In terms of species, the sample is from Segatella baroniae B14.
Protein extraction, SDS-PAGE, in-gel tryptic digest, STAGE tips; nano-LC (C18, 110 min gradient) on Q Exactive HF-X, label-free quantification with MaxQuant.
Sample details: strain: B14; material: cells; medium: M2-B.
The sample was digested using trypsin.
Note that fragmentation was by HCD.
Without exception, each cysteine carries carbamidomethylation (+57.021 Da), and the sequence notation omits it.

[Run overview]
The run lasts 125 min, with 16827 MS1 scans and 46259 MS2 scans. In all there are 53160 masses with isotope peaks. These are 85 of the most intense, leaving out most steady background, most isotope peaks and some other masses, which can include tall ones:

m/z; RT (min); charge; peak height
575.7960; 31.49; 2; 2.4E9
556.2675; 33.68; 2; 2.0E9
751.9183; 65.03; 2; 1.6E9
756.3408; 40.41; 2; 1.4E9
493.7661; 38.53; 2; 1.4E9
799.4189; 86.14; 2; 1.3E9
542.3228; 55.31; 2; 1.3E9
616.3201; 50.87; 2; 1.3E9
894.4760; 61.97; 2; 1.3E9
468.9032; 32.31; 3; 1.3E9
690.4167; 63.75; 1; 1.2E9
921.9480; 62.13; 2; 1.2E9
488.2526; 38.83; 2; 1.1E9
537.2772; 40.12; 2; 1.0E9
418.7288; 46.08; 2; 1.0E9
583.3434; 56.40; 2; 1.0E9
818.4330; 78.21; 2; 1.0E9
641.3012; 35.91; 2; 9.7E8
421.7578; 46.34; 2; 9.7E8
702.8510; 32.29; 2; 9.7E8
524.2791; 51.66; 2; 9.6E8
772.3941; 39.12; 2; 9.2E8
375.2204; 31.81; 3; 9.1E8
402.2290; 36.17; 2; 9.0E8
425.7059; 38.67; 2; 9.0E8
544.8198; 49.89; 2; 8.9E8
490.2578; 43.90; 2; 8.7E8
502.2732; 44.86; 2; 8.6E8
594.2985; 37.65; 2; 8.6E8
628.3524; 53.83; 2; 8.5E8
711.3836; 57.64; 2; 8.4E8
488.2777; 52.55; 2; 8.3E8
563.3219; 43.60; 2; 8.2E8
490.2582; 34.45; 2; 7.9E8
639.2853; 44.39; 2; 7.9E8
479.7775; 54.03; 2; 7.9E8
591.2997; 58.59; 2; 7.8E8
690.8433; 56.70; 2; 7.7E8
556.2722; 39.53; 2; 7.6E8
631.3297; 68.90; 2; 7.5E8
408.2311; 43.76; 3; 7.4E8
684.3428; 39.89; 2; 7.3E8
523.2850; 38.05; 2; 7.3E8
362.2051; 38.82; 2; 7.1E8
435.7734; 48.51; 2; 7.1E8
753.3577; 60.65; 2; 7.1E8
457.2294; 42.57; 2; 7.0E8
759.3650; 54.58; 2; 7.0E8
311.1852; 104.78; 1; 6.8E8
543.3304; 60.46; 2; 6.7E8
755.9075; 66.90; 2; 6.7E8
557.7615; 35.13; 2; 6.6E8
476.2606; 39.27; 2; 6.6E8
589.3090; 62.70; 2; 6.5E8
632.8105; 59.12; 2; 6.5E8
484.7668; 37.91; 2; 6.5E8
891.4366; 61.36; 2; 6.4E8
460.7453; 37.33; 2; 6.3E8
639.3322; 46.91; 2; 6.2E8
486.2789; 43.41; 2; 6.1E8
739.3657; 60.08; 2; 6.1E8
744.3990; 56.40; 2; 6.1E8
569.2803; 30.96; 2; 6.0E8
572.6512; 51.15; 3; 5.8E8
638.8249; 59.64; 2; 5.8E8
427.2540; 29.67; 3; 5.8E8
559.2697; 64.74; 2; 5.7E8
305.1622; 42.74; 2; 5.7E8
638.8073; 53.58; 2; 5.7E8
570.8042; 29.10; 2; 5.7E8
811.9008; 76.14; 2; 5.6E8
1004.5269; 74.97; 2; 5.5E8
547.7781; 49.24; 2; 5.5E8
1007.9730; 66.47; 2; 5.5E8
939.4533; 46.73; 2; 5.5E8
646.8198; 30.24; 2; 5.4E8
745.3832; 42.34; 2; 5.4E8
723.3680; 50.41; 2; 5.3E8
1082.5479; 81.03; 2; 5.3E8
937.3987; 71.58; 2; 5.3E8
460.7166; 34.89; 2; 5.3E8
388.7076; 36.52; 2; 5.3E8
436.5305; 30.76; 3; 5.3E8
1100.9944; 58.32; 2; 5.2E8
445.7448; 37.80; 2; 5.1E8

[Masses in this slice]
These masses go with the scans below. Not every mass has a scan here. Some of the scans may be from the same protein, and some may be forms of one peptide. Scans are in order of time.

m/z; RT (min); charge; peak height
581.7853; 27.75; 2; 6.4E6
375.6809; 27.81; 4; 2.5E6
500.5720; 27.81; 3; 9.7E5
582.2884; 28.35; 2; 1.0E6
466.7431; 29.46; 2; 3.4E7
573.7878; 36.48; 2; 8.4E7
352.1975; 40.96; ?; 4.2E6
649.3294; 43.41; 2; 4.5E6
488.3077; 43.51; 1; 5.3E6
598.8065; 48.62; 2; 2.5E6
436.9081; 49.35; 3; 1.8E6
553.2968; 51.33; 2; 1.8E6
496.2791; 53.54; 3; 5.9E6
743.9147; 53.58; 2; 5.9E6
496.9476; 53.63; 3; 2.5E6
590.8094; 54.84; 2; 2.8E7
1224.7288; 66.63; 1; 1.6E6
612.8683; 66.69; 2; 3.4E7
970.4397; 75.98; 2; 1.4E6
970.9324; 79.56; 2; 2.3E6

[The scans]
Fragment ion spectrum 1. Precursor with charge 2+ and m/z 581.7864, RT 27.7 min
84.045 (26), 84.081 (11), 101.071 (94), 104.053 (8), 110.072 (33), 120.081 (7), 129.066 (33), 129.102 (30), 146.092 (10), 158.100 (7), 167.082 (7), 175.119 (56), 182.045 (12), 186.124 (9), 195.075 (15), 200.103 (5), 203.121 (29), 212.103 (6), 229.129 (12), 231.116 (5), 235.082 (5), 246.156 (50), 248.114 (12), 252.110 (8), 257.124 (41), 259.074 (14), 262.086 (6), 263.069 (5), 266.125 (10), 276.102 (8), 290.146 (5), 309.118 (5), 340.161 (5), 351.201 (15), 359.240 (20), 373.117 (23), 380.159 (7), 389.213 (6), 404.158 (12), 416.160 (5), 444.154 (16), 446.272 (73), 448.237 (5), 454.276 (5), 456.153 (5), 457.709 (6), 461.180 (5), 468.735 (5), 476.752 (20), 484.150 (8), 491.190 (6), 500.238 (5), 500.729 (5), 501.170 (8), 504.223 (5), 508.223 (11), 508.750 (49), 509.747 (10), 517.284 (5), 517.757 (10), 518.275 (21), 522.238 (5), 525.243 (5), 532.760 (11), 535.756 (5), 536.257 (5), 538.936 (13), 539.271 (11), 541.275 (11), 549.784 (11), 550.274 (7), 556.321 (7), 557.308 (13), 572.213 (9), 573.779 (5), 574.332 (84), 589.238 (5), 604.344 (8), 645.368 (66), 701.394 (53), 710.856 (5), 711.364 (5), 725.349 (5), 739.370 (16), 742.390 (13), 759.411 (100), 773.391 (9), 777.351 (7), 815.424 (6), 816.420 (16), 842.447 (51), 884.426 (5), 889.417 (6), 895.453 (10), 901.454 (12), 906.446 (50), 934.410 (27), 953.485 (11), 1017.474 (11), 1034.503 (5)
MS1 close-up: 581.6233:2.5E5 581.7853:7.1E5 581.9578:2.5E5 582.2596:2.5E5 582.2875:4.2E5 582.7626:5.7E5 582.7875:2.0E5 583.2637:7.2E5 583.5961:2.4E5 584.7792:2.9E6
Candidate sequences:
- GAQM[+15.9949]NAQSIAR (very high)
Source protein: Lipolytic enzyme, G-D-S-L family (PBR_1745, D8DYC4, Segatella baroniae)
Identified fragments: 84.045 [immonium Q-NH3], 101.071 [a2], 104.053 [immonium M], 129.066 [b2], 175.119 [y1], 200.103 [int AQ], 229.129 [a3], 246.156 [y2], 257.124 [b3], 262.086 [int M[+15.9949]N], 276.102 [int QM[+15.9949]], 340.161 [b4-CH4SO], 359.240 [y3], 404.158 [b4], 446.272 [y4], 461.180 [int AQM[+15.9949]N], 508.750 [y9-H2O^2], 517.757 [y9^2], 525.243 [b6-CH4SO], 549.784 [prec-CH4SO^2], 556.321 [y5-H2O], 557.308 [y5-NH3], 572.213 [b6-NH3], 574.332 [y5], 589.238 [b6], 645.368 [y6], 742.390 [y7-NH3], 759.411 [y7], 842.447 [y8-CH4SO], 889.417 [y8-NH3], 906.446 [y8], 1017.474 [y9-NH3], 1034.503 [y9]
Likely also present: GAHGGGAFSGKDPSKVDR (3+, m/z 581.62): 266.125 [b3], 290.146 [y2], 389.213 [y3], 508.223 [b7], 604.344 [y5], 701.394 [y6], 816.420 [y7]

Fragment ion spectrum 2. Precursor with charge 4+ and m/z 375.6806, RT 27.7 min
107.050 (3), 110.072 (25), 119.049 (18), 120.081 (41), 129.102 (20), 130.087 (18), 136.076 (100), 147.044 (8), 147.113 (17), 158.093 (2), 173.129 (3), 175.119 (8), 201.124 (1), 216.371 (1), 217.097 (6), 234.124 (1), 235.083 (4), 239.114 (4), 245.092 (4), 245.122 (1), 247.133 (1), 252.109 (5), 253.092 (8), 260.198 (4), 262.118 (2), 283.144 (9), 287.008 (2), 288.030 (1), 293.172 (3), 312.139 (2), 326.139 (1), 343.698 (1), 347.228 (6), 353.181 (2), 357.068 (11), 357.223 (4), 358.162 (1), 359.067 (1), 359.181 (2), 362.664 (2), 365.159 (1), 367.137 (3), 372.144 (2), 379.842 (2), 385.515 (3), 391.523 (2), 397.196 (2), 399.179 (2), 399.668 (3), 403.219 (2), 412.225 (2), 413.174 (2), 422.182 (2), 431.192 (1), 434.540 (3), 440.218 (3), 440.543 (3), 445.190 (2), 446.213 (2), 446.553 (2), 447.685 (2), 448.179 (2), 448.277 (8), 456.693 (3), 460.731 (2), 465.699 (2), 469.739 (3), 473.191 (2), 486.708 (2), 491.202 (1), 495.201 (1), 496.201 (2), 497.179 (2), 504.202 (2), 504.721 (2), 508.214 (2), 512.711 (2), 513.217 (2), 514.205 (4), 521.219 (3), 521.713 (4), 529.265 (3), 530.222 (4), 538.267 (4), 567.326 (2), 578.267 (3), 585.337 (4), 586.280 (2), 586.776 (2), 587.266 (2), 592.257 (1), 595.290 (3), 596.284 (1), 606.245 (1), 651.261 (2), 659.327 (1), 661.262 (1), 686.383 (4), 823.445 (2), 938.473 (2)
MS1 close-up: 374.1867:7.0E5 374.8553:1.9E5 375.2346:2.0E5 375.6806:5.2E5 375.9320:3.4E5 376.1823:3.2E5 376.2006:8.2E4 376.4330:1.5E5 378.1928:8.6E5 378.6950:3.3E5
Candidate sequences:
- YFNHDHTHTSLK (very high)
Source protein: Lipolytic enzyme, G-D-S-L family (PBR_1745, D8DYC4, Segatella baroniae)
Identified fragments: 110.072 [immonium H], 120.081 [immonium F], 129.102 [y1-H2O], 130.087 [y1-NH3], 136.076 [immonium Y], 147.113 [y1], 173.129 [int SL-CO], 201.124 [int SL], 234.124 [int FN-CO], 239.114 [int HT], 252.109 [int NH], 253.092 [int HD], 260.198 [y2], 262.118 [int FN], 283.144 [a2], 293.172 [y5^2], 343.698 [y6^2], 347.228 [y3], 359.181 [y9^3], 367.137 [int NHD], 397.196 [y10^3], 399.179 [int FNH], 403.219 [y7-H2O^2], 412.225 [y7^2], 448.277 [y4], 460.731 [y8-H2O^2], 469.739 [y8^2], 491.202 [int HDHT], 514.205 [int FNHD], 529.265 [y9-H2O^2], 538.267 [y9^2], 567.326 [y5-H2O], 585.337 [y5], 586.280 [y10-H2O^2], 586.776 [y10-NH3^2], 595.290 [y10^2], 686.383 [y6], 823.445 [y7], 938.473 [y8]

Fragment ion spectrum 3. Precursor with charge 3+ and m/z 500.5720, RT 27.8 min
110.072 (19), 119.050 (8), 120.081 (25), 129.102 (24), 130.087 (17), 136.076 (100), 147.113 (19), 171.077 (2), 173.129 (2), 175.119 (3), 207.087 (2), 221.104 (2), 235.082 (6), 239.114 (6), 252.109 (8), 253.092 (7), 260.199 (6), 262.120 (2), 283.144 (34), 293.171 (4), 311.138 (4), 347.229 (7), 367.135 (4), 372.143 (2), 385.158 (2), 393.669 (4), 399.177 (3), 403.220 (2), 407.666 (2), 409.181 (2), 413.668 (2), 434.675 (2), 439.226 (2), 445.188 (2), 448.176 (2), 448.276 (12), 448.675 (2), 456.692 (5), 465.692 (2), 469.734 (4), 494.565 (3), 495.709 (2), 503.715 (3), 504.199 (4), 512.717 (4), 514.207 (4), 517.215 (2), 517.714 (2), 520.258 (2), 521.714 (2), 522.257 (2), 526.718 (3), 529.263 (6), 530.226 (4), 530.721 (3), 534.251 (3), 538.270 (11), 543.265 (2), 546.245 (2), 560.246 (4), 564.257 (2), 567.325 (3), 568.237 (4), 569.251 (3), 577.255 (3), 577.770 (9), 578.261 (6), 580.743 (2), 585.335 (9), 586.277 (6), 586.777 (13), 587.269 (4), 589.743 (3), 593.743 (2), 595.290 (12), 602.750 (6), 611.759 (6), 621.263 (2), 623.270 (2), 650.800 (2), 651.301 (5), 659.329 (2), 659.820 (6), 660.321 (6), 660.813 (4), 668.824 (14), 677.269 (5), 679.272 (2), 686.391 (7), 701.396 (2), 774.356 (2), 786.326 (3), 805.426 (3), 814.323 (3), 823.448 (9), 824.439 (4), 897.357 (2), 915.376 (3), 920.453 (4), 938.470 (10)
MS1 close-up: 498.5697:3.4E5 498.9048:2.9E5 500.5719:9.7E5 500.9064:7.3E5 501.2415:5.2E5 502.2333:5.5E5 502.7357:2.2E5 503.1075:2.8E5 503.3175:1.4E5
The same neutral mass as scan 2, at another charge and at about the same time. Shared peaks include that scan's y5, y5^2, y6, y7, y8, y8^2, y9^2 and y10^2.
Candidate sequences:
- YFNHDHTHTSLK (very high)
Source protein: Lipolytic enzyme, G-D-S-L family (PBR_1745, D8DYC4, Segatella baroniae)
Identified fragments: 110.072 [immonium H], 120.081 [immonium F], 129.102 [y1-H2O], 130.087 [y1-NH3], 136.076 [immonium Y], 147.113 [y1], 221.104 [int HT-H2O], 239.114 [int HT], 252.109 [int NH], 253.092 [int HD], 260.199 [y2], 262.120 [int FN], 283.144 [a2], 293.171 [y5^2], 311.138 [b2], 347.229 [y3], 367.135 [int NHD], 399.177 [int FNH], 403.220 [y7-H2O^2], 407.666 [b6^2], 448.276 [y4], 469.734 [y8^2], 494.565 [prec-H2O^3], 514.207 [int FNHD], 517.714 [b8-H2O^2], 526.718 [b8^2], 529.263 [y9-H2O^2], 538.270 [y9^2], 567.325 [y5-H2O], 568.237 [b9-H2O^2], 577.255 [b9^2], 585.335 [y5], 586.277 [y10-H2O^2], 586.777 [y10-NH3^2], 595.290 [y10^2], 611.759 [b10-H2O^2], 659.820 [y11-H2O^2], 660.321 [y11-NH3^2], 668.824 [y11^2], 677.269 [b5], 686.391 [y6], 805.426 [y7-H2O], 814.323 [b6], 823.448 [y7], 897.357 [b7-H2O], 915.376 [b7], 920.453 [y8-H2O], 938.470 [y8]

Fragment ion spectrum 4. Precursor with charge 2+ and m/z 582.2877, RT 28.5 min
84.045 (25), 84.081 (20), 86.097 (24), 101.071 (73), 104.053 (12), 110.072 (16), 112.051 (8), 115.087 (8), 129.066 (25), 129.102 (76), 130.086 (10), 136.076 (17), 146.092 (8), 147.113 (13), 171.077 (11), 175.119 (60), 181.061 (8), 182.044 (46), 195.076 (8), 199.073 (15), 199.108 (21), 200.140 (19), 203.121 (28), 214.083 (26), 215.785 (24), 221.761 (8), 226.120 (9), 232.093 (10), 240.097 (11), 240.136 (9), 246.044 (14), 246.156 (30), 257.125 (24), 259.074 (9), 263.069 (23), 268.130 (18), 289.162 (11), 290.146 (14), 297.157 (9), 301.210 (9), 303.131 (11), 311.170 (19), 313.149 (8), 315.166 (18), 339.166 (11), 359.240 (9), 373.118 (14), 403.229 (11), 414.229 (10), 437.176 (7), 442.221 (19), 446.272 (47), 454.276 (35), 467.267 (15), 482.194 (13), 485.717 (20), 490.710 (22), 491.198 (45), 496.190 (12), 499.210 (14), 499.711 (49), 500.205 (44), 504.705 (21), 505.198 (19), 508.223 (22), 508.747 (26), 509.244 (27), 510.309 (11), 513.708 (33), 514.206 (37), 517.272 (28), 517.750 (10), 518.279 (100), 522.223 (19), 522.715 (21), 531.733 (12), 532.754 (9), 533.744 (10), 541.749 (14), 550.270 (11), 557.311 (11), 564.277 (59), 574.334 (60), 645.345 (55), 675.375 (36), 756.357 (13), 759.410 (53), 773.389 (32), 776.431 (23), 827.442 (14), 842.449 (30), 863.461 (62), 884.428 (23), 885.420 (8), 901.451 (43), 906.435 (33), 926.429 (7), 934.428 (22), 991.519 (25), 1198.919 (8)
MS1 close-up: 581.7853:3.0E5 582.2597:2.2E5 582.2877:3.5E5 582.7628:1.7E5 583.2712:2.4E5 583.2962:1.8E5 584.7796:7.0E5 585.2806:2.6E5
Candidate sequences:
- GAQM[+15.9949]NAQSIAR at M+1 (very high)
Source protein: Lipolytic enzyme, G-D-S-L family (PBR_1745, D8DYC4, Segatella baroniae)
Identified fragments: 84.045 [immonium Q-NH3], 86.097 [immonium L/I], 101.071 [a2], 104.053 [immonium M], 129.066 [b2], 175.119 [y1], 240.097 [b3-NH3], 246.156 [y2], 257.125 [b3], 359.240 [y3], 446.272 [y4], 508.747 [y9-H2O^2], 509.244 [y9-NH3^2], 517.750 [y9^2], 557.311 [y5-NH3], 574.334 [y5], 759.410 [y7], 842.449 [y8-CH4SO]

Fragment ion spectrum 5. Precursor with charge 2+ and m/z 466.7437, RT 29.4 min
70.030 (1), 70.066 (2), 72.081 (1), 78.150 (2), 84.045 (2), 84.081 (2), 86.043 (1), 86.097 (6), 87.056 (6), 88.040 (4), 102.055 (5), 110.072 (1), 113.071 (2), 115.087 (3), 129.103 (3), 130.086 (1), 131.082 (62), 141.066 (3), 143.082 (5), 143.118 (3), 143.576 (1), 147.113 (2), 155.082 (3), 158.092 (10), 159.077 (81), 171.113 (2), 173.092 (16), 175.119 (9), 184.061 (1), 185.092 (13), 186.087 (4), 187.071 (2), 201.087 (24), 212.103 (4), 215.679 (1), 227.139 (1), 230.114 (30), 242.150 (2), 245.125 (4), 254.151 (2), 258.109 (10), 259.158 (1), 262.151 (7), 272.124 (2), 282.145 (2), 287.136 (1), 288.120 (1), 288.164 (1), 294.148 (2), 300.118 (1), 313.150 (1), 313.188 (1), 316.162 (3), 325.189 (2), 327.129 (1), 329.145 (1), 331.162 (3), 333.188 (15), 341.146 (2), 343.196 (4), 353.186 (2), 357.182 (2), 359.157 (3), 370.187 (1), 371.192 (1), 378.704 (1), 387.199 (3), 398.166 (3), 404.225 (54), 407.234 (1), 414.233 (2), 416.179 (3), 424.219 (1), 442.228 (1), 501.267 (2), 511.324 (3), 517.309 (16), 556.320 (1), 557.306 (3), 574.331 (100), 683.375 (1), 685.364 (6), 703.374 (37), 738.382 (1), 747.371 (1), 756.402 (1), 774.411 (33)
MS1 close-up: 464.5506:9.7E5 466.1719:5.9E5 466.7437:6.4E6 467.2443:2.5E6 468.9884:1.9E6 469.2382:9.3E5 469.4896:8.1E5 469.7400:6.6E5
Candidate sequences:
- SAAEGIAASR (very high)
Source protein: Lipolytic enzyme, G-D-S-L family (PBR_1745, D8DYC4, Segatella baroniae)
Identified fragments: 84.045 [immonium E-H2O], 86.097 [immonium L/I], 102.055 [immonium E], 115.087 [int AA-CO], 131.082 [a2], 141.066 [b2-H2O], 143.082 [int AA], 143.118 [int GI-CO], 158.092 [y1-NH3], 159.077 [b2], 171.113 [int GI], 173.092 [int AE-CO], 175.119 [y1], 187.071 [int EG], 201.087 [int AE], 212.103 [b3-H2O], 230.114 [b3], 242.150 [int GIA], 245.125 [y2-NH3], 258.109 [int AEG], 259.158 [y5^2], 262.151 [y2], 272.124 [int AAE], 313.188 [int GIAA], 316.162 [y3-NH3], 329.145 [int AAEG], 331.162 [a4], 333.188 [y3], 341.146 [b4-H2O], 343.196 [int IAAS], 359.157 [b4], 371.192 [int AEGI], 378.704 [y8-H2O^2], 387.199 [y4-NH3], 398.166 [b5-H2O], 404.225 [y4], 416.179 [b5], 517.309 [y5], 556.320 [y6-H2O], 557.306 [y6-NH3], 574.331 [y6], 685.364 [y7-H2O], 703.374 [y7], 756.402 [y8-H2O], 774.411 [y8]

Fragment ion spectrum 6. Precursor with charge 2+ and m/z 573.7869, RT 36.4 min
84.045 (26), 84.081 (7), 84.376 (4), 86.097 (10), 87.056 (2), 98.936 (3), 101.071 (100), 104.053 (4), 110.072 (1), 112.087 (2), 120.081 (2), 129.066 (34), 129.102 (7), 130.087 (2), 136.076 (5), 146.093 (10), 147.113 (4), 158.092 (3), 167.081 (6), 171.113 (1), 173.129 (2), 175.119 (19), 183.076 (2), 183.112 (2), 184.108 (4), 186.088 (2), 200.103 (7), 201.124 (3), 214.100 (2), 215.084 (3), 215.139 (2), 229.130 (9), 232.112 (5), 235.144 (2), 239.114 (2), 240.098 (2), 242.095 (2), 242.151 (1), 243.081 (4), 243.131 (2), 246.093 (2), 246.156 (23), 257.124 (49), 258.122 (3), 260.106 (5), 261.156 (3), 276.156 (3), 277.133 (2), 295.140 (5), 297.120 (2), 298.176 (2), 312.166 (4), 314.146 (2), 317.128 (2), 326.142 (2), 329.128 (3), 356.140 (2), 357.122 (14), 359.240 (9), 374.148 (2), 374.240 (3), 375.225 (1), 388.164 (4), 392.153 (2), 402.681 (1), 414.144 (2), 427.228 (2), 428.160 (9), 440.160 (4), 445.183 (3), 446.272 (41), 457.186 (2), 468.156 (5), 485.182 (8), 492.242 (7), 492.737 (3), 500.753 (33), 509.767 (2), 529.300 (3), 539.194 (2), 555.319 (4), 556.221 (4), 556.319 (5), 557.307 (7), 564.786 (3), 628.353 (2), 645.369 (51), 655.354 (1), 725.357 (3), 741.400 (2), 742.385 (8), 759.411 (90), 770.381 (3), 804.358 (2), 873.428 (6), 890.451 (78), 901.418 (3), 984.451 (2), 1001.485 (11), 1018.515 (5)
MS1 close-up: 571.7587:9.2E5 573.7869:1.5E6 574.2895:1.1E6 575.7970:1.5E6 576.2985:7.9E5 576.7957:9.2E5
Compared with scan 1, this peptide measures about 16.00 Da lighter. Shared peaks include scan 1's b2, b3, y1, y2, y3, y4, y6 and y7. Moved by the same mass: scan 1's b4 to 388.164, y8 to 890.451, y9 to 1018.515.
Candidate sequences:
- GAQMNAQSIAR (very high)
Source protein: Lipolytic enzyme, G-D-S-L family (PBR_1745, D8DYC4, Segatella baroniae)
Identified fragments: 84.045 [immonium Q-NH3], 86.097 [immonium L/I], 87.056 [immonium N], 101.071 [a2], 104.053 [immonium M], 112.087 [immonium R-NH3], 129.066 [b2], 158.092 [y1-NH3], 173.129 [int SI-CO], 175.119 [y1], 183.112 [int SI-H2O], 186.088 [int NA], 200.103 [int AQ], 201.124 [int SI], 229.130 [a3], 232.112 [int QM-CO], 239.114 [b3-H2O], 240.098 [b3-NH3], 246.093 [int MN], 246.156 [y2], 257.124 [b3], 260.106 [int QM], 314.146 [int NAQ], 317.128 [int MNA], 359.240 [y3], 374.148 [int QMN], 388.164 [b4], 445.183 [int AQMN], 446.272 [y4], 485.182 [b5-NH3], 500.753 [y9-H2O^2], 556.221 [b6-NH3], 556.319 [y5-H2O], 557.307 [y5-NH3], 564.786 [prec-H2O^2], 645.369 [y6], 741.400 [y7-H2O], 742.385 [y7-NH3], 759.411 [y7], 873.428 [y8-NH3], 890.451 [y8], 901.418 [b9], 1001.485 [y9-NH3], 1018.515 [y9]

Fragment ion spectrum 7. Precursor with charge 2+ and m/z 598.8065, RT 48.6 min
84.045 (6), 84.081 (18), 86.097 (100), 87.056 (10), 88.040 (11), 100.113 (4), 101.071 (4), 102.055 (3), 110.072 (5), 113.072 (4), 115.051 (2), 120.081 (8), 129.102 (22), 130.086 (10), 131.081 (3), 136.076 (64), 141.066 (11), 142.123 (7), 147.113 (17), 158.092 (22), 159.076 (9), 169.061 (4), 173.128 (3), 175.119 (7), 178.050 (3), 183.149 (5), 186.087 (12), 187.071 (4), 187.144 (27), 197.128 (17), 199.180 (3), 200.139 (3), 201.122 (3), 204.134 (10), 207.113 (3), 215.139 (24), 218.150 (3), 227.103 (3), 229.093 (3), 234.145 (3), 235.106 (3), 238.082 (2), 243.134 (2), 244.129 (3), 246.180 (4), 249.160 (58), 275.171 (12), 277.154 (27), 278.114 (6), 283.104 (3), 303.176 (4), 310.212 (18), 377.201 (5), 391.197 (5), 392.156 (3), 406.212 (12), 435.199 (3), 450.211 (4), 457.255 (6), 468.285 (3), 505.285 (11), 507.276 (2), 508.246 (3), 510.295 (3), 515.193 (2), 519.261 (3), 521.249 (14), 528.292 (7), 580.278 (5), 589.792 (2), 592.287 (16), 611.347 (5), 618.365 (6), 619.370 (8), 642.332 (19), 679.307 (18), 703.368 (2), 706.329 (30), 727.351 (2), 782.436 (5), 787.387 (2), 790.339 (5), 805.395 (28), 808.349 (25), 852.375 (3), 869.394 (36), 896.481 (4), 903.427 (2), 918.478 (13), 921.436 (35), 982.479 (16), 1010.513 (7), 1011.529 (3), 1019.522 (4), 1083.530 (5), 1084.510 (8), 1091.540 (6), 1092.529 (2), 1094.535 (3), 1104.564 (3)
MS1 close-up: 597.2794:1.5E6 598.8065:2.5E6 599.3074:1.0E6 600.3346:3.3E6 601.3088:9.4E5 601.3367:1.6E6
Candidate sequences:
- ITIYNAAM[+15.9949]AGR (very high)
Source protein: Lipolytic enzyme, G-D-S-L family (PBR_1745, D8DYC4, Segatella baroniae)
Identified fragments: 86.097 [immonium L/I], 87.056 [immonium N], 136.076 [immonium Y], 158.092 [y1-NH3], 175.119 [y1], 187.144 [a2], 197.128 [b2-H2O], 215.139 [b2], 303.176 [y3], 310.212 [b3-H2O], 391.197 [int IYN], 435.199 [y8^2], 450.211 [y4], 521.249 [y5], 528.292 [y6-CH4SO], 592.287 [y6], 642.332 [y7-CH4SO], 706.329 [y7], 805.395 [y8-CH4SO], 869.394 [y8], 918.478 [y9-CH4SO], 982.479 [y9], 1019.522 [y10-CH4SO], 1083.530 [y10]
Likely also present: LYIEGNMTEK (2+, m/z 599.29): 147.113 [y1], 277.154 [b2], 377.201 [y3], 508.246 [y4], 679.307 [y6], 808.349 [y7], 921.436 [y8]

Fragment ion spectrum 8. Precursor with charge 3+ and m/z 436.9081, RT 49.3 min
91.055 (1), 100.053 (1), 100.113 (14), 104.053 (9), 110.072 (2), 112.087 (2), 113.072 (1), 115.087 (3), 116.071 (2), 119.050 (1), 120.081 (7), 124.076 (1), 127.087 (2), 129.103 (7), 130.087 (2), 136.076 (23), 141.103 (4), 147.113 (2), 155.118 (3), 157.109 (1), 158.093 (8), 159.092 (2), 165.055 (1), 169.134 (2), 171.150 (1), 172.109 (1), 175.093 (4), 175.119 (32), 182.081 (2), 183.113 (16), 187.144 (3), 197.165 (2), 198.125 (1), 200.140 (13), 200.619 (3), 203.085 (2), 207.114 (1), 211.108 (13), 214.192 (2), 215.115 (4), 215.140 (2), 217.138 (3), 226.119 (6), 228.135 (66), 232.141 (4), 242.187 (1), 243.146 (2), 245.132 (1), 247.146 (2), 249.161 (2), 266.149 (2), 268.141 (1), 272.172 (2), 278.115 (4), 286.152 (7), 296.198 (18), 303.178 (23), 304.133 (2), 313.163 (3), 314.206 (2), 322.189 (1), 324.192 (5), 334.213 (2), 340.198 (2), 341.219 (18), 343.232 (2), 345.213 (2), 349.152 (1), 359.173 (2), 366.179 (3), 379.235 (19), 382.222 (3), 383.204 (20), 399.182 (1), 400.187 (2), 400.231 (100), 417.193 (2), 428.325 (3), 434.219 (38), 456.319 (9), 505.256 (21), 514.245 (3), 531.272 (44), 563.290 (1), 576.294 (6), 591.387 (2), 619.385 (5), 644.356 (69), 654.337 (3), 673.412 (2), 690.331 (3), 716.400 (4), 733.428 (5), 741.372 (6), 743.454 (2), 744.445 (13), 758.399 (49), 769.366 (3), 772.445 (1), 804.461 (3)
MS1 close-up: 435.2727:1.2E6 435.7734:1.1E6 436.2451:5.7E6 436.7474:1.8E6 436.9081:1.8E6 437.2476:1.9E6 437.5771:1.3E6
Candidate sequences:
- KITIYNAAMAGR (very high)
Source protein: Lipolytic enzyme, G-D-S-L family (PBR_1745, D8DYC4, Segatella baroniae)
Identified fragments: 104.053 [immonium M], 112.087 [immonium R-NH3], 136.076 [immonium Y], 157.109 [y1-H2O], 158.093 [y1-NH3], 175.119 [y1], 214.192 [a2], 215.115 [y2-NH3], 232.141 [y2], 242.187 [b2], 286.152 [y3-NH3], 303.178 [y3], 343.232 [b3], 349.152 [int YNA], 417.193 [y4-NH3], 428.325 [a4], 434.219 [y4], 456.319 [b4], 505.256 [y5], 576.294 [y6], 591.387 [a5], 619.385 [b5], 690.331 [y7], 716.400 [b6-NH3], 733.428 [b6], 804.461 [b7]
Likely also present: INLMPQR (2+, m/z 436.24): 228.135 [b2], 341.219 [b3], 400.231 [y3], 531.272 [y4], 644.356 [y5], 758.399 [y6]

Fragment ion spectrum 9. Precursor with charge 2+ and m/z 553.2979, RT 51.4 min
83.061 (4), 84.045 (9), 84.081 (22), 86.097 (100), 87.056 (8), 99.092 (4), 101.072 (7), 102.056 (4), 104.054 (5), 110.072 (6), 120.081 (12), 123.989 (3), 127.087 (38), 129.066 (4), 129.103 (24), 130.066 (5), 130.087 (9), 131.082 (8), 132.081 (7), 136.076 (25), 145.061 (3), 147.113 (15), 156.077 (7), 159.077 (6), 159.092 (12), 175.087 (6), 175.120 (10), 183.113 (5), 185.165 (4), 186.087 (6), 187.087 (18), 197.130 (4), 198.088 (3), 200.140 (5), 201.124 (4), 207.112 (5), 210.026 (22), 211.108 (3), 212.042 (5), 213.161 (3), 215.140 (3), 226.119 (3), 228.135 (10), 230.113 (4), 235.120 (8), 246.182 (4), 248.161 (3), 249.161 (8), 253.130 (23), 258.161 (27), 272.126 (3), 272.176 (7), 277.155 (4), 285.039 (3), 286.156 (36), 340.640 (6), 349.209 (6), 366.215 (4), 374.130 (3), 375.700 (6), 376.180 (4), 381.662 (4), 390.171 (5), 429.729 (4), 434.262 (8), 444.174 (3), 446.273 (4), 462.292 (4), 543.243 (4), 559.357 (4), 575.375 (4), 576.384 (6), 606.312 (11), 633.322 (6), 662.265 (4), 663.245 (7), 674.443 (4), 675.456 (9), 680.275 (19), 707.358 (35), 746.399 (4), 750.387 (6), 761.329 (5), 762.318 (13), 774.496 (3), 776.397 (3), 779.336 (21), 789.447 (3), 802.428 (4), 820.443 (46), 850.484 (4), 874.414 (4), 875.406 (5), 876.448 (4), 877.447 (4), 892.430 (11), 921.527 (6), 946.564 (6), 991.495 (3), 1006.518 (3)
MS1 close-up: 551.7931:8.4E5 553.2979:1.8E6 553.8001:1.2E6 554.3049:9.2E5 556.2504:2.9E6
Candidate sequences:
- VWITGDSTVK (very high)
Source protein: Lipolytic enzyme, G-D-S-L family (PBR_1745, D8DYC4, Segatella baroniae)
Identified fragments: 84.081 [immonium K-NH3], 86.097 [immonium L/I], 129.103 [y1-H2O], 130.087 [y1-NH3], 147.113 [y1], 159.092 [immonium W], 246.182 [y2], 258.161 [a2], 286.156 [b2], 434.262 [y4], 606.312 [y6], 707.358 [y7], 802.428 [y8-H2O], 820.443 [y8], 1006.518 [y9]

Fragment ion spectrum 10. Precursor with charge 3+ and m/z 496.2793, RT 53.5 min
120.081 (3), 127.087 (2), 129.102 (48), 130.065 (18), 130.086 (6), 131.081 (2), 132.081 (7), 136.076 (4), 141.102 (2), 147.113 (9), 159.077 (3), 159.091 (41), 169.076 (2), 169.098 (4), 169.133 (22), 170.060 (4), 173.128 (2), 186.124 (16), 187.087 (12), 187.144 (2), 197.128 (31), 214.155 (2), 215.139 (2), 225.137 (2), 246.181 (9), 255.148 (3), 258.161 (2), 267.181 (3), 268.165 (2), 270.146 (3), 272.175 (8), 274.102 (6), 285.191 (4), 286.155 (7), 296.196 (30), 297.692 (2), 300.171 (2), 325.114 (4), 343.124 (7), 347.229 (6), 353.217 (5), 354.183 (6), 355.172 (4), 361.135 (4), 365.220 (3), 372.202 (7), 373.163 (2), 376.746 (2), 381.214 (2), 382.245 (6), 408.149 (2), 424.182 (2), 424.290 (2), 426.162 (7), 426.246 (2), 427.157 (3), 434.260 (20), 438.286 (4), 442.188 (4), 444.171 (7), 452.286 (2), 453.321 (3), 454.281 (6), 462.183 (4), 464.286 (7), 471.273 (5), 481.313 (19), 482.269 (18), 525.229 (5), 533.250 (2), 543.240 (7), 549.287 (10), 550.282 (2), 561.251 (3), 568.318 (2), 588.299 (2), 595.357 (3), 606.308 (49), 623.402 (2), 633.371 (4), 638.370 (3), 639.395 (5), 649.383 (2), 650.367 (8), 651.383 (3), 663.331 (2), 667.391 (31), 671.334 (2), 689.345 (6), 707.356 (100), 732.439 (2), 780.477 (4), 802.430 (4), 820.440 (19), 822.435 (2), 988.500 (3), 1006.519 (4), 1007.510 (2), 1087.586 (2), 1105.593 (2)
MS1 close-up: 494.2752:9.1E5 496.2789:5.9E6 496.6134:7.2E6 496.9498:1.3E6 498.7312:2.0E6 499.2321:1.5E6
Relative to scan 9, the neutral mass is about 381.23 Da heavier. The peaks in common include that scan's y1, y2, y4, y6, y7, y8 and y9. Moved by the same mass: scan 9's b2 to 667.391 (b6 here).
Candidate sequences:
- GKPVVWITGDSTVK (high)
Source protein: Lipolytic enzyme, G-D-S-L family (PBR_1745, D8DYC4, Segatella baroniae)
Identified fragments: 129.102 [y1-H2O], 130.086 [y1-NH3], 131.081 [int TG-CO], 147.113 [y1], 159.077 [int TG], 159.091 [immonium W], 169.098 [b2-NH3], 169.133 [int PV-CO], 186.124 [b2], 187.144 [int IT-CO], 197.128 [int PV], 215.139 [int IT], 246.181 [y2], 258.161 [int VW-CO], 272.175 [int WI-CO], 274.102 [int TGD], 286.155 [int VW], 296.196 [int PVV], 300.171 [int WI], 347.229 [y3], 354.183 [y7^2], 361.135 [int TGDS], 365.220 [b4-NH3], 382.245 [b4], 424.290 [int KPVV], 434.260 [y4], 453.321 [a5], 464.286 [b5-NH3], 481.313 [b5], 549.287 [y5], 588.299 [y6-H2O], 595.357 [int PVVWI], 606.308 [y6], 639.395 [a6], 649.383 [b6-H2O], 650.367 [b6-NH3], 667.391 [b6], 689.345 [y7-H2O], 707.356 [y7], 780.477 [b7], 802.430 [y8-H2O], 820.440 [y8], 988.500 [y9-H2O], 1006.519 [y9], 1087.586 [y10-H2O], 1105.593 [y10]

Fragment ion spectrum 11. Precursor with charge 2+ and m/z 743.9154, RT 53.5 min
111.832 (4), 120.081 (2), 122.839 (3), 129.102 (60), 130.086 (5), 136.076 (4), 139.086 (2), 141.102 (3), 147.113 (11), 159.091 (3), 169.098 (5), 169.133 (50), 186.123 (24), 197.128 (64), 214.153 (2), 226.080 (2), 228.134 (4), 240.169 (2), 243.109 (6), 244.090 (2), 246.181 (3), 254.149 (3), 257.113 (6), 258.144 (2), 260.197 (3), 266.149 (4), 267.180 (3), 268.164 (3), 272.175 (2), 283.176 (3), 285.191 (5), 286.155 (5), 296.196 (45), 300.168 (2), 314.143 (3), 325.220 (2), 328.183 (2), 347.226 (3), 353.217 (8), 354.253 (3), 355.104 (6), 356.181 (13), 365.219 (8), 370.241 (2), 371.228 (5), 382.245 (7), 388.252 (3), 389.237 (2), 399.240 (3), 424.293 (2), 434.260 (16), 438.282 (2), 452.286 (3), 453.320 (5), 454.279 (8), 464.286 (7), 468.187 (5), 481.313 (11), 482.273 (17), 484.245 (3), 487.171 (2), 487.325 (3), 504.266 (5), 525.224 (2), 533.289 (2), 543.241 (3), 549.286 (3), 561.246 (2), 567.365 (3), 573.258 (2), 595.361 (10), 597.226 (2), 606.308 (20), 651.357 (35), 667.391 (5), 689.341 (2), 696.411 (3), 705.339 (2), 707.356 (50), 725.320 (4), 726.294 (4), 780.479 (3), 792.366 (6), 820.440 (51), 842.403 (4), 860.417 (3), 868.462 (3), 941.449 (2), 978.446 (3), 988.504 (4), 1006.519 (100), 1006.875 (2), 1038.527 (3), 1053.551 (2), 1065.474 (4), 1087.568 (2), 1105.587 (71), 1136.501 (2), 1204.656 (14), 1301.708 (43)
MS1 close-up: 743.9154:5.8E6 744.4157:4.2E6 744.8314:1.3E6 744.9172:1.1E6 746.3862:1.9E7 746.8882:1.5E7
The same neutral mass as scan 10, at another charge and at about the same time. Shared peaks include that scan's y3, y4, y5, y6, y7, y8, y9 and y10.
Candidate sequences:
- GKPVVWITGDSTVK (very high)
Source protein: Lipolytic enzyme, G-D-S-L family (PBR_1745, D8DYC4, Segatella baroniae)
Identified fragments: 129.102 [y1-H2O], 130.086 [y1-NH3], 147.113 [y1], 159.091 [immonium W], 169.098 [b2-NH3], 169.133 [int PV-CO], 186.123 [b2], 197.128 [int PV], 246.181 [y2], 266.149 [b3-NH3], 272.175 [int WI-CO], 283.176 [b3], 286.155 [int VW], 296.196 [int PVV], 300.168 [int WI], 325.220 [int KPV], 347.226 [y3], 365.219 [b4-NH3], 382.245 [b4], 399.240 [int VWI], 424.293 [int KPVV], 434.260 [y4], 453.320 [a5], 464.286 [b5-NH3], 481.313 [b5], 482.273 [int PVVW], 549.286 [y5], 595.361 [int PVVWI], 606.308 [y6], 651.357 [y12^2], 667.391 [b6], 689.341 [y7-H2O], 696.411 [int PVVWIT], 707.356 [y7], 780.479 [b7], 820.440 [y8], 988.504 [y9-H2O], 1006.519 [y9], 1087.568 [y10-H2O], 1105.587 [y10], 1204.656 [y11], 1301.708 [y12]

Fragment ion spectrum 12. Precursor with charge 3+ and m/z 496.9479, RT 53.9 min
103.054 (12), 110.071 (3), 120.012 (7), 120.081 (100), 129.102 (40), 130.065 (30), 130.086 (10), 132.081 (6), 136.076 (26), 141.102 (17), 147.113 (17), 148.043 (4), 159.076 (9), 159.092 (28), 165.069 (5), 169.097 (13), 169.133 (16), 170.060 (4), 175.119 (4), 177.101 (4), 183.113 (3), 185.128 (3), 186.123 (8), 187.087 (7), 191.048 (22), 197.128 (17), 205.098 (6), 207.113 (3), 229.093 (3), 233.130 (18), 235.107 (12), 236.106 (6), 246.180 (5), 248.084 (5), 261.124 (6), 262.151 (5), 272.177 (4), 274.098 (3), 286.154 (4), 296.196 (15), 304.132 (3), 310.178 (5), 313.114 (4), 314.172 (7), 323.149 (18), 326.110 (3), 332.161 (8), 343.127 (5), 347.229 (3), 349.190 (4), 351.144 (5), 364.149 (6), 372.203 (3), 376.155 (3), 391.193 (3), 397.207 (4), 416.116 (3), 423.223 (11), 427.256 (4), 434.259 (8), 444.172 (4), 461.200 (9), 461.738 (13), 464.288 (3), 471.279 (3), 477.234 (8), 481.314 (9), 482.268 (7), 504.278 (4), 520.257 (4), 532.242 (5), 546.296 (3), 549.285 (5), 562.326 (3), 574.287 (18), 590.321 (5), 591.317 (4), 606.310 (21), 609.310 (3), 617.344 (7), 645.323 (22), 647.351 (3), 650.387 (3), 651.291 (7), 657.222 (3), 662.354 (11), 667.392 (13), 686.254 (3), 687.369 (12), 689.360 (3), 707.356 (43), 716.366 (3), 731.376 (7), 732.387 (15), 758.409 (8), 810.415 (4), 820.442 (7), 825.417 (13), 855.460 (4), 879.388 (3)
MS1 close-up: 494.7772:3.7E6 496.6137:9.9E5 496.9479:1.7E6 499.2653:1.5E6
Candidate sequences:
- GKPVVWITGDSTVK at M+2 (very high)
Source protein: Lipolytic enzyme, G-D-S-L family (PBR_1745, D8DYC4, Segatella baroniae)
Identified fragments: 129.102 [y1-H2O], 130.086 [y1-NH3], 147.113 [y1], 159.092 [immonium W], 169.097 [b2-NH3], 183.113 [b4-NH3^2], 186.123 [b2], 246.180 [y2], 296.196 [int PVV], 347.229 [y3], 434.259 [y4], 464.288 [b5-NH3], 481.314 [b5], 549.285 [y5], 606.310 [y6], 662.354 [b13-NH3^2], 667.392 [b6], 707.356 [y7], 820.442 [y8]

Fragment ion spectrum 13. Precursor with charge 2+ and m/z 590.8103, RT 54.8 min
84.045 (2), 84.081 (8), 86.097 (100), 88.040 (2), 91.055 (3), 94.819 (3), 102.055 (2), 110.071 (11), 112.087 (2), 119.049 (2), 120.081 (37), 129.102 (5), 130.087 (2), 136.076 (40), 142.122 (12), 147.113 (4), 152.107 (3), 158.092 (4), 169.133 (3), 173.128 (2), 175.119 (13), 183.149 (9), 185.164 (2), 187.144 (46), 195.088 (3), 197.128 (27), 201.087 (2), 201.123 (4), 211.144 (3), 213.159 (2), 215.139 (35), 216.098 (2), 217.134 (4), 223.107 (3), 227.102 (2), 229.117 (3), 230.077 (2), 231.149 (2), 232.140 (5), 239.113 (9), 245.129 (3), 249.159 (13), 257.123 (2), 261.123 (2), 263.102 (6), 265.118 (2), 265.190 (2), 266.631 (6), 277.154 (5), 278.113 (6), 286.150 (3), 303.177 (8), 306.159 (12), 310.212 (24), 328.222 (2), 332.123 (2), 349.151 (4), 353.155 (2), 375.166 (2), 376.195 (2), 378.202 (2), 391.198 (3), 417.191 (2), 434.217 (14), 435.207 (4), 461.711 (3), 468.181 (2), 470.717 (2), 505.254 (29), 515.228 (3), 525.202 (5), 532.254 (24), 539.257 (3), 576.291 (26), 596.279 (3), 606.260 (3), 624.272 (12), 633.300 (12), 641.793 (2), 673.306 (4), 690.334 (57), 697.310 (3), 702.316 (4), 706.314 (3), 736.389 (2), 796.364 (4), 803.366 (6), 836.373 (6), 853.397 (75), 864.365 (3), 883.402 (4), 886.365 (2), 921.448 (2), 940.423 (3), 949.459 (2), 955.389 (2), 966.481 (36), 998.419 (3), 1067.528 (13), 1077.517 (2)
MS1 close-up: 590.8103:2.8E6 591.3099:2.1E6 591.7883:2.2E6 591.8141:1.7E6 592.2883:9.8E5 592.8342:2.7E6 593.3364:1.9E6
Against scan 7, the neutral mass is about 15.99 Da lighter. The peaks in common include that scan's b2, y1 and y3. Shifted by that mass: that scan's y4 to 434.217, y5 to 505.254, y6 to 576.291, y7 to 690.334, y8 to 853.397.
Candidate sequences:
- ITIYNAAMAGR (very high)
Source protein: Lipolytic enzyme, G-D-S-L family (PBR_1745, D8DYC4, Segatella baroniae)
Identified fragments: 86.097 [immonium L/I], 112.087 [immonium R-NH3], 136.076 [immonium Y], 158.092 [y1-NH3], 175.119 [y1], 187.144 [a2], 197.128 [b2-H2O], 215.139 [b2], 232.140 [y2], 249.159 [int IY-CO], 257.123 [int NAA], 277.154 [int IY], 278.113 [int YN], 286.150 [y3-NH3], 303.177 [y3], 310.212 [b3-H2O], 328.222 [b3], 349.151 [int YNA], 378.202 [int TIY], 391.198 [int IYN], 417.191 [y4-NH3], 434.217 [y4], 505.254 [y5], 576.291 [y6], 673.306 [y7-NH3], 690.334 [y7], 836.373 [y8-NH3], 853.397 [y8], 949.459 [y9-NH3], 966.481 [y9], 1067.528 [y10]
Likely also present: THNDGVFDSYTPEMR (3+, m/z 590.26): 239.113 [b2], 306.159 [y2], 353.155 [b3], 468.181 [b4], 525.202 [b5], 532.254 [y4], 624.272 [b6], 633.300 [y5], 796.364 [y6], 883.402 [y7], 886.365 [b8], 998.419 [y8]

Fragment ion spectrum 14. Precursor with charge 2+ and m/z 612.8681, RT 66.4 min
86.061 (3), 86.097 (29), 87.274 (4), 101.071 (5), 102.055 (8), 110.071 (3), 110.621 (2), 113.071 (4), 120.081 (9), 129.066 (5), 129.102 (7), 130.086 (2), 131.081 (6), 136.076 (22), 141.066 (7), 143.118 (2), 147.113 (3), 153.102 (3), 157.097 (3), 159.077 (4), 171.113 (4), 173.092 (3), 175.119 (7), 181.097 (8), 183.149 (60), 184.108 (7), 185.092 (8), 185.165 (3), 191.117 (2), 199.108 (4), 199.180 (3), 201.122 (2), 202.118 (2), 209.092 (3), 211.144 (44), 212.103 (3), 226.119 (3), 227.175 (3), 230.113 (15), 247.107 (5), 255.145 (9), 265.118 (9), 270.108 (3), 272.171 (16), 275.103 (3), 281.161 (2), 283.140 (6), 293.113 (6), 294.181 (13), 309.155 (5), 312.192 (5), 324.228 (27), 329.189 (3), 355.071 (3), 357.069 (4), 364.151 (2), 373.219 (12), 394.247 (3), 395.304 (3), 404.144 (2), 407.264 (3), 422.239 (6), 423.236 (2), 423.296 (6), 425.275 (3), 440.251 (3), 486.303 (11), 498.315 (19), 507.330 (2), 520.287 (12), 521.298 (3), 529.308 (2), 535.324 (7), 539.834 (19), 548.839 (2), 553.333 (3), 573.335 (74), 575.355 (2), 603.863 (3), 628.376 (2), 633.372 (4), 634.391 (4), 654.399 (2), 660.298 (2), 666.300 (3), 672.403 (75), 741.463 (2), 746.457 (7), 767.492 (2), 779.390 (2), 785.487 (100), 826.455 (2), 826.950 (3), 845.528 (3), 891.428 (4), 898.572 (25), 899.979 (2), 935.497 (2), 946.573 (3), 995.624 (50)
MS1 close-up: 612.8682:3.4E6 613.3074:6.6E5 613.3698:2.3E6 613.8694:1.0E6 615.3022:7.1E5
Candidate sequences:
- GATPILVSLTPR (very high)
Source protein: Lipolytic enzyme, G-D-S-L family (PBR_1745, D8DYC4, Segatella baroniae)
Identified fragments: 86.097 [immonium L/I], 101.071 [a2], 129.066 [b2], 171.113 [int TP-CO], 173.092 [int AT], 175.119 [y1], 181.097 [int TP-H2O], 183.149 [int PI-CO], 199.108 [int TP], 199.180 [int IL-CO], 201.122 [int SL], 202.118 [a3], 211.144 [int PI], 212.103 [b3-H2O], 227.175 [int IL], 230.113 [b3], 255.145 [y2-NH3], 272.171 [y2], 294.181 [int TPI-H2O], 309.155 [b4-H2O], 312.192 [int TPI], 324.228 [int PIL], 373.219 [y3], 422.239 [b5-H2O], 423.296 [int PILV], 425.275 [int TPIL], 440.251 [b5], 486.303 [y4], 498.315 [y9^2], 535.324 [b6-H2O], 539.834 [y10-H2O^2], 548.839 [y10^2], 553.333 [b6], 573.335 [y5], 575.355 [y11-H2O^2], 603.863 [prec-H2O^2], 634.391 [b7-H2O], 654.399 [y6-H2O], 672.403 [y6], 785.487 [y7], 898.572 [y8], 995.624 [y9]

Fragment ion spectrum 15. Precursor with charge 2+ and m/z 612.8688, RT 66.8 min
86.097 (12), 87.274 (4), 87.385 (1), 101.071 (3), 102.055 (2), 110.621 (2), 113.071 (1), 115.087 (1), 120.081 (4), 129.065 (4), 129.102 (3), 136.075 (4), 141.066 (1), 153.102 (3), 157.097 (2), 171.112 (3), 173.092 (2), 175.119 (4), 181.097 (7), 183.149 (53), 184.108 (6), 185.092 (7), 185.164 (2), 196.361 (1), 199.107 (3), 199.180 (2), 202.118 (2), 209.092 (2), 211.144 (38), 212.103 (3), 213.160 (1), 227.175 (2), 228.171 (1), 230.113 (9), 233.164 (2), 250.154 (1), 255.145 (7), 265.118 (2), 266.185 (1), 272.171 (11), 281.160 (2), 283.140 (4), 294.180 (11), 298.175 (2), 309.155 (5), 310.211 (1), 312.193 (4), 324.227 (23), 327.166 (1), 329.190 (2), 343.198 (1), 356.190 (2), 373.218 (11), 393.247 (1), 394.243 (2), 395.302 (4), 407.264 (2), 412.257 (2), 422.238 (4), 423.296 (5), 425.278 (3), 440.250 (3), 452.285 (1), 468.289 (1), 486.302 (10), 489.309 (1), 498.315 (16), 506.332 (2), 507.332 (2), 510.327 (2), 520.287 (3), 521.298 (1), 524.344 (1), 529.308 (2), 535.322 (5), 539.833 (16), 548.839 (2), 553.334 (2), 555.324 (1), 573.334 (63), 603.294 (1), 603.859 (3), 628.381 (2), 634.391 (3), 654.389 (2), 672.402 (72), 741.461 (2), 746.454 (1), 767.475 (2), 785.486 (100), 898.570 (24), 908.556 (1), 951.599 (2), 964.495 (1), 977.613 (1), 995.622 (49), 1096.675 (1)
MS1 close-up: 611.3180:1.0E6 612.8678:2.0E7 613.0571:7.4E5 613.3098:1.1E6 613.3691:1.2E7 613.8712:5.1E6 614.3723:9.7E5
Same precursor as scan 14 and at about the same time. Recurring here: scan 14's y4, y5, y6, y7, y8, y9, y9^2 and y10^2.
Candidate sequences:
- GATPILVSLTPR (very high)
Source protein: Lipolytic enzyme, G-D-S-L family (PBR_1745, D8DYC4, Segatella baroniae)
Identified fragments: 86.097 [immonium L/I], 101.071 [a2], 129.065 [b2], 171.112 [int TP-CO], 173.092 [int AT], 175.119 [y1], 181.097 [int TP-H2O], 183.149 [int PI-CO], 185.164 [int LV-CO], 199.107 [int TP], 199.180 [int IL-CO], 202.118 [a3], 211.144 [int PI], 212.103 [b3-H2O], 213.160 [int LV], 227.175 [int IL], 230.113 [b3], 255.145 [y2-NH3], 272.171 [y2], 294.180 [int TPI-H2O], 309.155 [b4-H2O], 312.193 [int TPI], 324.227 [int PIL], 327.166 [b4], 356.190 [y3-NH3], 373.218 [y3], 393.247 [y7^2], 412.257 [a5], 422.238 [b5-H2O], 423.296 [int PILV], 425.278 [int TPIL], 440.250 [b5], 468.289 [y4-H2O], 486.302 [y4], 489.309 [y9-H2O^2], 498.315 [y9^2], 510.327 [int PILVS], 535.322 [b6-H2O], 539.833 [y10-H2O^2], 548.839 [y10^2], 553.334 [b6], 555.324 [y5-H2O], 573.334 [y5], 603.859 [prec-H2O^2], 634.391 [b7-H2O], 654.389 [y6-H2O], 672.402 [y6], 767.475 [y7-H2O], 785.486 [y7], 898.570 [y8], 977.613 [y9-H2O], 995.622 [y9], 1096.675 [y10]

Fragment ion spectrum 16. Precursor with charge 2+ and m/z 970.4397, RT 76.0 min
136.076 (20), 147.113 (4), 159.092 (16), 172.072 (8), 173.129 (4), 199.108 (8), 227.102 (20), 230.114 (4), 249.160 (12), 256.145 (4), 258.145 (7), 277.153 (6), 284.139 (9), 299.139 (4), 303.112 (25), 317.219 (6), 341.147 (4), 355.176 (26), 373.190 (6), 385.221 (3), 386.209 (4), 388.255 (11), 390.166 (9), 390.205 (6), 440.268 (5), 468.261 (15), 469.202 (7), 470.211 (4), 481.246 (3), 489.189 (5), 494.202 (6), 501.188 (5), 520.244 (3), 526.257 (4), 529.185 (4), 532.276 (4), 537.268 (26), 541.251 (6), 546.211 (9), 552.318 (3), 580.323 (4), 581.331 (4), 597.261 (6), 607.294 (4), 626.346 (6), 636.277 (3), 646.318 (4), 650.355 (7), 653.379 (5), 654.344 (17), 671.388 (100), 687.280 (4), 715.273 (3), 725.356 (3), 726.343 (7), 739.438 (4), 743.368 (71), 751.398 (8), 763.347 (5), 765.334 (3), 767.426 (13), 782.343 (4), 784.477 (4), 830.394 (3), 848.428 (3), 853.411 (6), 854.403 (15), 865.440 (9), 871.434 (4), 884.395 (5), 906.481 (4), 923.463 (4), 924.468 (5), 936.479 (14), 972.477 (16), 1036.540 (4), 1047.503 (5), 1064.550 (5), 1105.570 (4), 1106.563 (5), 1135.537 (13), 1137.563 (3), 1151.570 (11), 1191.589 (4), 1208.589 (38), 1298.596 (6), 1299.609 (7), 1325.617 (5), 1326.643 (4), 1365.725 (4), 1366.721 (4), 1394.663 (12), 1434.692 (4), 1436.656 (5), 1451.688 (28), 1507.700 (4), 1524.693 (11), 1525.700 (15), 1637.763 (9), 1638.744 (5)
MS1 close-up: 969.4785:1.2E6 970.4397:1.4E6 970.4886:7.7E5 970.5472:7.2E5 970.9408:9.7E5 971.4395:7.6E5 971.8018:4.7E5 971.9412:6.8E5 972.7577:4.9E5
Candidate sequences:
- NGMWGWGSQANTIFNEK (very high)
Source protein: Lipolytic enzyme, G-D-S-L family (PBR_1745, D8DYC4, Segatella baroniae)
Identified fragments: 147.113 [y1], 159.092 [immonium W], 172.072 [b2], 258.145 [y2-H2O], 303.112 [b3], 390.205 [y3], 489.189 [b4], 520.244 [y4-NH3], 529.185 [b5-NH3], 537.268 [y4], 546.211 [b5], 650.355 [y5], 715.273 [b6-NH3], 726.343 [y13^2], 751.398 [y6], 848.428 [y7-NH3], 865.440 [y7], 936.479 [y8], 1047.503 [y9-NH3], 1064.550 [y9], 1151.570 [y10], 1208.589 [y11], 1394.663 [y12], 1451.688 [y13], 1637.763 [y14]

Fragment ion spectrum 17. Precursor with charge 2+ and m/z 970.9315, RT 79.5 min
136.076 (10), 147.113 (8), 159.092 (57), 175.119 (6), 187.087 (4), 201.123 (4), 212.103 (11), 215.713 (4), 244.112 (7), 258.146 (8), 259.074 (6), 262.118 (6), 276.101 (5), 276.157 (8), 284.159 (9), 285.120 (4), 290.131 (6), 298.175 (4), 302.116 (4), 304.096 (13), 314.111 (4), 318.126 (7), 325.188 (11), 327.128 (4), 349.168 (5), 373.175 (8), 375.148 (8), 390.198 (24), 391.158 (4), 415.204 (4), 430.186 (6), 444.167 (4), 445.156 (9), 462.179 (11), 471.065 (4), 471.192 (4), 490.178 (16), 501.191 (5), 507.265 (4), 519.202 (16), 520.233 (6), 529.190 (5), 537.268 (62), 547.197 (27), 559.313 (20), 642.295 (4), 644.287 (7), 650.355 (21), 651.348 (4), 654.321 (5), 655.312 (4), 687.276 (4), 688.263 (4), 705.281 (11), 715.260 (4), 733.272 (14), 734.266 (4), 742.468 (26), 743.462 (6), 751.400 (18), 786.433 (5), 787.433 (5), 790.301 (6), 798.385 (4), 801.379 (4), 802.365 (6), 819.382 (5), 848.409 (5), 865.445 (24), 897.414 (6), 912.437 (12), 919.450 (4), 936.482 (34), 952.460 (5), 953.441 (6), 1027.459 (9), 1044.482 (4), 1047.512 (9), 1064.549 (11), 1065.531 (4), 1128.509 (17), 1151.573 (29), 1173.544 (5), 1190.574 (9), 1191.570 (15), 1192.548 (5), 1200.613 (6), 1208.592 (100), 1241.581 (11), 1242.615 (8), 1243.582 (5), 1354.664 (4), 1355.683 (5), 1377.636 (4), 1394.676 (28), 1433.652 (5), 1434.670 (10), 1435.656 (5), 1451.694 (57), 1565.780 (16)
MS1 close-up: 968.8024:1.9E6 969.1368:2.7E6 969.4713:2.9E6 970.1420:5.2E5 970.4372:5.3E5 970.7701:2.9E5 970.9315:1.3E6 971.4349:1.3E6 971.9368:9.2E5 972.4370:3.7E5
Compared with scan 16, this peptide measures about 0.98 Da heavier. Shared peaks include scan 16's y6, y7, y8, y9, y10, y11, y12 and y13. Moved by the same mass: that scan's b3 to 304.096, b4 to 490.178, b5 to 547.197.
Candidate sequences:
- N[+0.9840]GMWGWGSQANTIFNEK (very high)
Source protein: Lipolytic enzyme, G-D-S-L family (PBR_1745, D8DYC4, Segatella baroniae)
Identified fragments: 147.113 [y1], 159.092 [immonium W], 258.146 [y2-H2O], 262.118 [int FN], 276.101 [a3], 276.157 [y2], 290.131 [int MW-CO], 304.096 [b3], 318.126 [int MW], 373.175 [y3-NH3], 375.148 [int GMW], 390.198 [y3], 430.186 [int WGW], 462.179 [a4], 490.178 [b4], 519.202 [a5], 520.233 [y4-NH3], 529.190 [b5-H2O], 537.268 [y4], 547.197 [b5], 650.355 [y5], 705.281 [a6], 715.260 [b6-H2O], 733.272 [b6], 751.400 [y6], 790.301 [b7], 819.382 [y14^2], 848.409 [y7-NH3], 865.445 [y7], 919.450 [y8-NH3], 936.482 [y8], 1047.512 [y9-NH3], 1064.549 [y9], 1151.573 [y10], 1190.574 [y11-H2O], 1191.570 [y11-NH3], 1208.592 [y11], 1377.636 [y12-NH3], 1394.676 [y12], 1434.670 [y13-NH3], 1451.694 [y13]

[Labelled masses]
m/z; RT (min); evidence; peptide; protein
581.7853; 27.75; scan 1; GAQM[+15.9949]NAQSIAR; Lipolytic enzyme, G-D-S-L family (D8DYC4)
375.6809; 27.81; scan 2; YFNHDHTHTSLK; Lipolytic enzyme, G-D-S-L family (D8DYC4)
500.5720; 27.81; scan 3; YFNHDHTHTSLK; Lipolytic enzyme, G-D-S-L family (D8DYC4)
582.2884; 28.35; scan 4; GAQM[+15.9949]NAQSIAR at M+1; Lipolytic enzyme, G-D-S-L family (D8DYC4)
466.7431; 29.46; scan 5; SAAEGIAASR; Lipolytic enzyme, G-D-S-L family (D8DYC4)
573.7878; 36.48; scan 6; GAQMNAQSIAR; Lipolytic enzyme, G-D-S-L family (D8DYC4)
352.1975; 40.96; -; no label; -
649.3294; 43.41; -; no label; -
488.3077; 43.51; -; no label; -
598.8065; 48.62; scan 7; ITIYNAAM[+15.9949]AGR; Lipolytic enzyme, G-D-S-L family (D8DYC4)
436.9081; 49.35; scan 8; KITIYNAAMAGR; Lipolytic enzyme, G-D-S-L family (D8DYC4)
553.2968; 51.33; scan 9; VWITGDSTVK; Lipolytic enzyme, G-D-S-L family (D8DYC4)
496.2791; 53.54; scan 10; GKPVVWITGDSTVK; Lipolytic enzyme, G-D-S-L family (D8DYC4)
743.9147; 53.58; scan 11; GKPVVWITGDSTVK; Lipolytic enzyme, G-D-S-L family (D8DYC4)
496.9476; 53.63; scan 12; GKPVVWITGDSTVK at M+2; Lipolytic enzyme, G-D-S-L family (D8DYC4)
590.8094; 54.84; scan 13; ITIYNAAMAGR; Lipolytic enzyme, G-D-S-L family (D8DYC4)
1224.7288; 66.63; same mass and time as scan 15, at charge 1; GATPILVSLTPR; Lipolytic enzyme, G-D-S-L family (D8DYC4)
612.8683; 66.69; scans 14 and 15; GATPILVSLTPR; Lipolytic enzyme, G-D-S-L family (D8DYC4)
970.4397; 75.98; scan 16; NGMWGWGSQANTIFNEK; Lipolytic enzyme, G-D-S-L family (D8DYC4)
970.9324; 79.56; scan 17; N[+0.9840]GMWGWGSQANTIFNEK; Lipolytic enzyme, G-D-S-L family (D8DYC4)

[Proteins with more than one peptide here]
- Scans 1, 2, 3, 4, 5, 6, 7, 8, 9, 10, 11, 12, 13, 14, 15, 16 and 17: 9 peptides of Lipolytic enzyme, G-D-S-L family (PBR_1745, D8DYC4, Segatella baroniae). These scans cover residues 267-276, 302-315, 322-350, 434-445 and 499-521 of its 535 residues.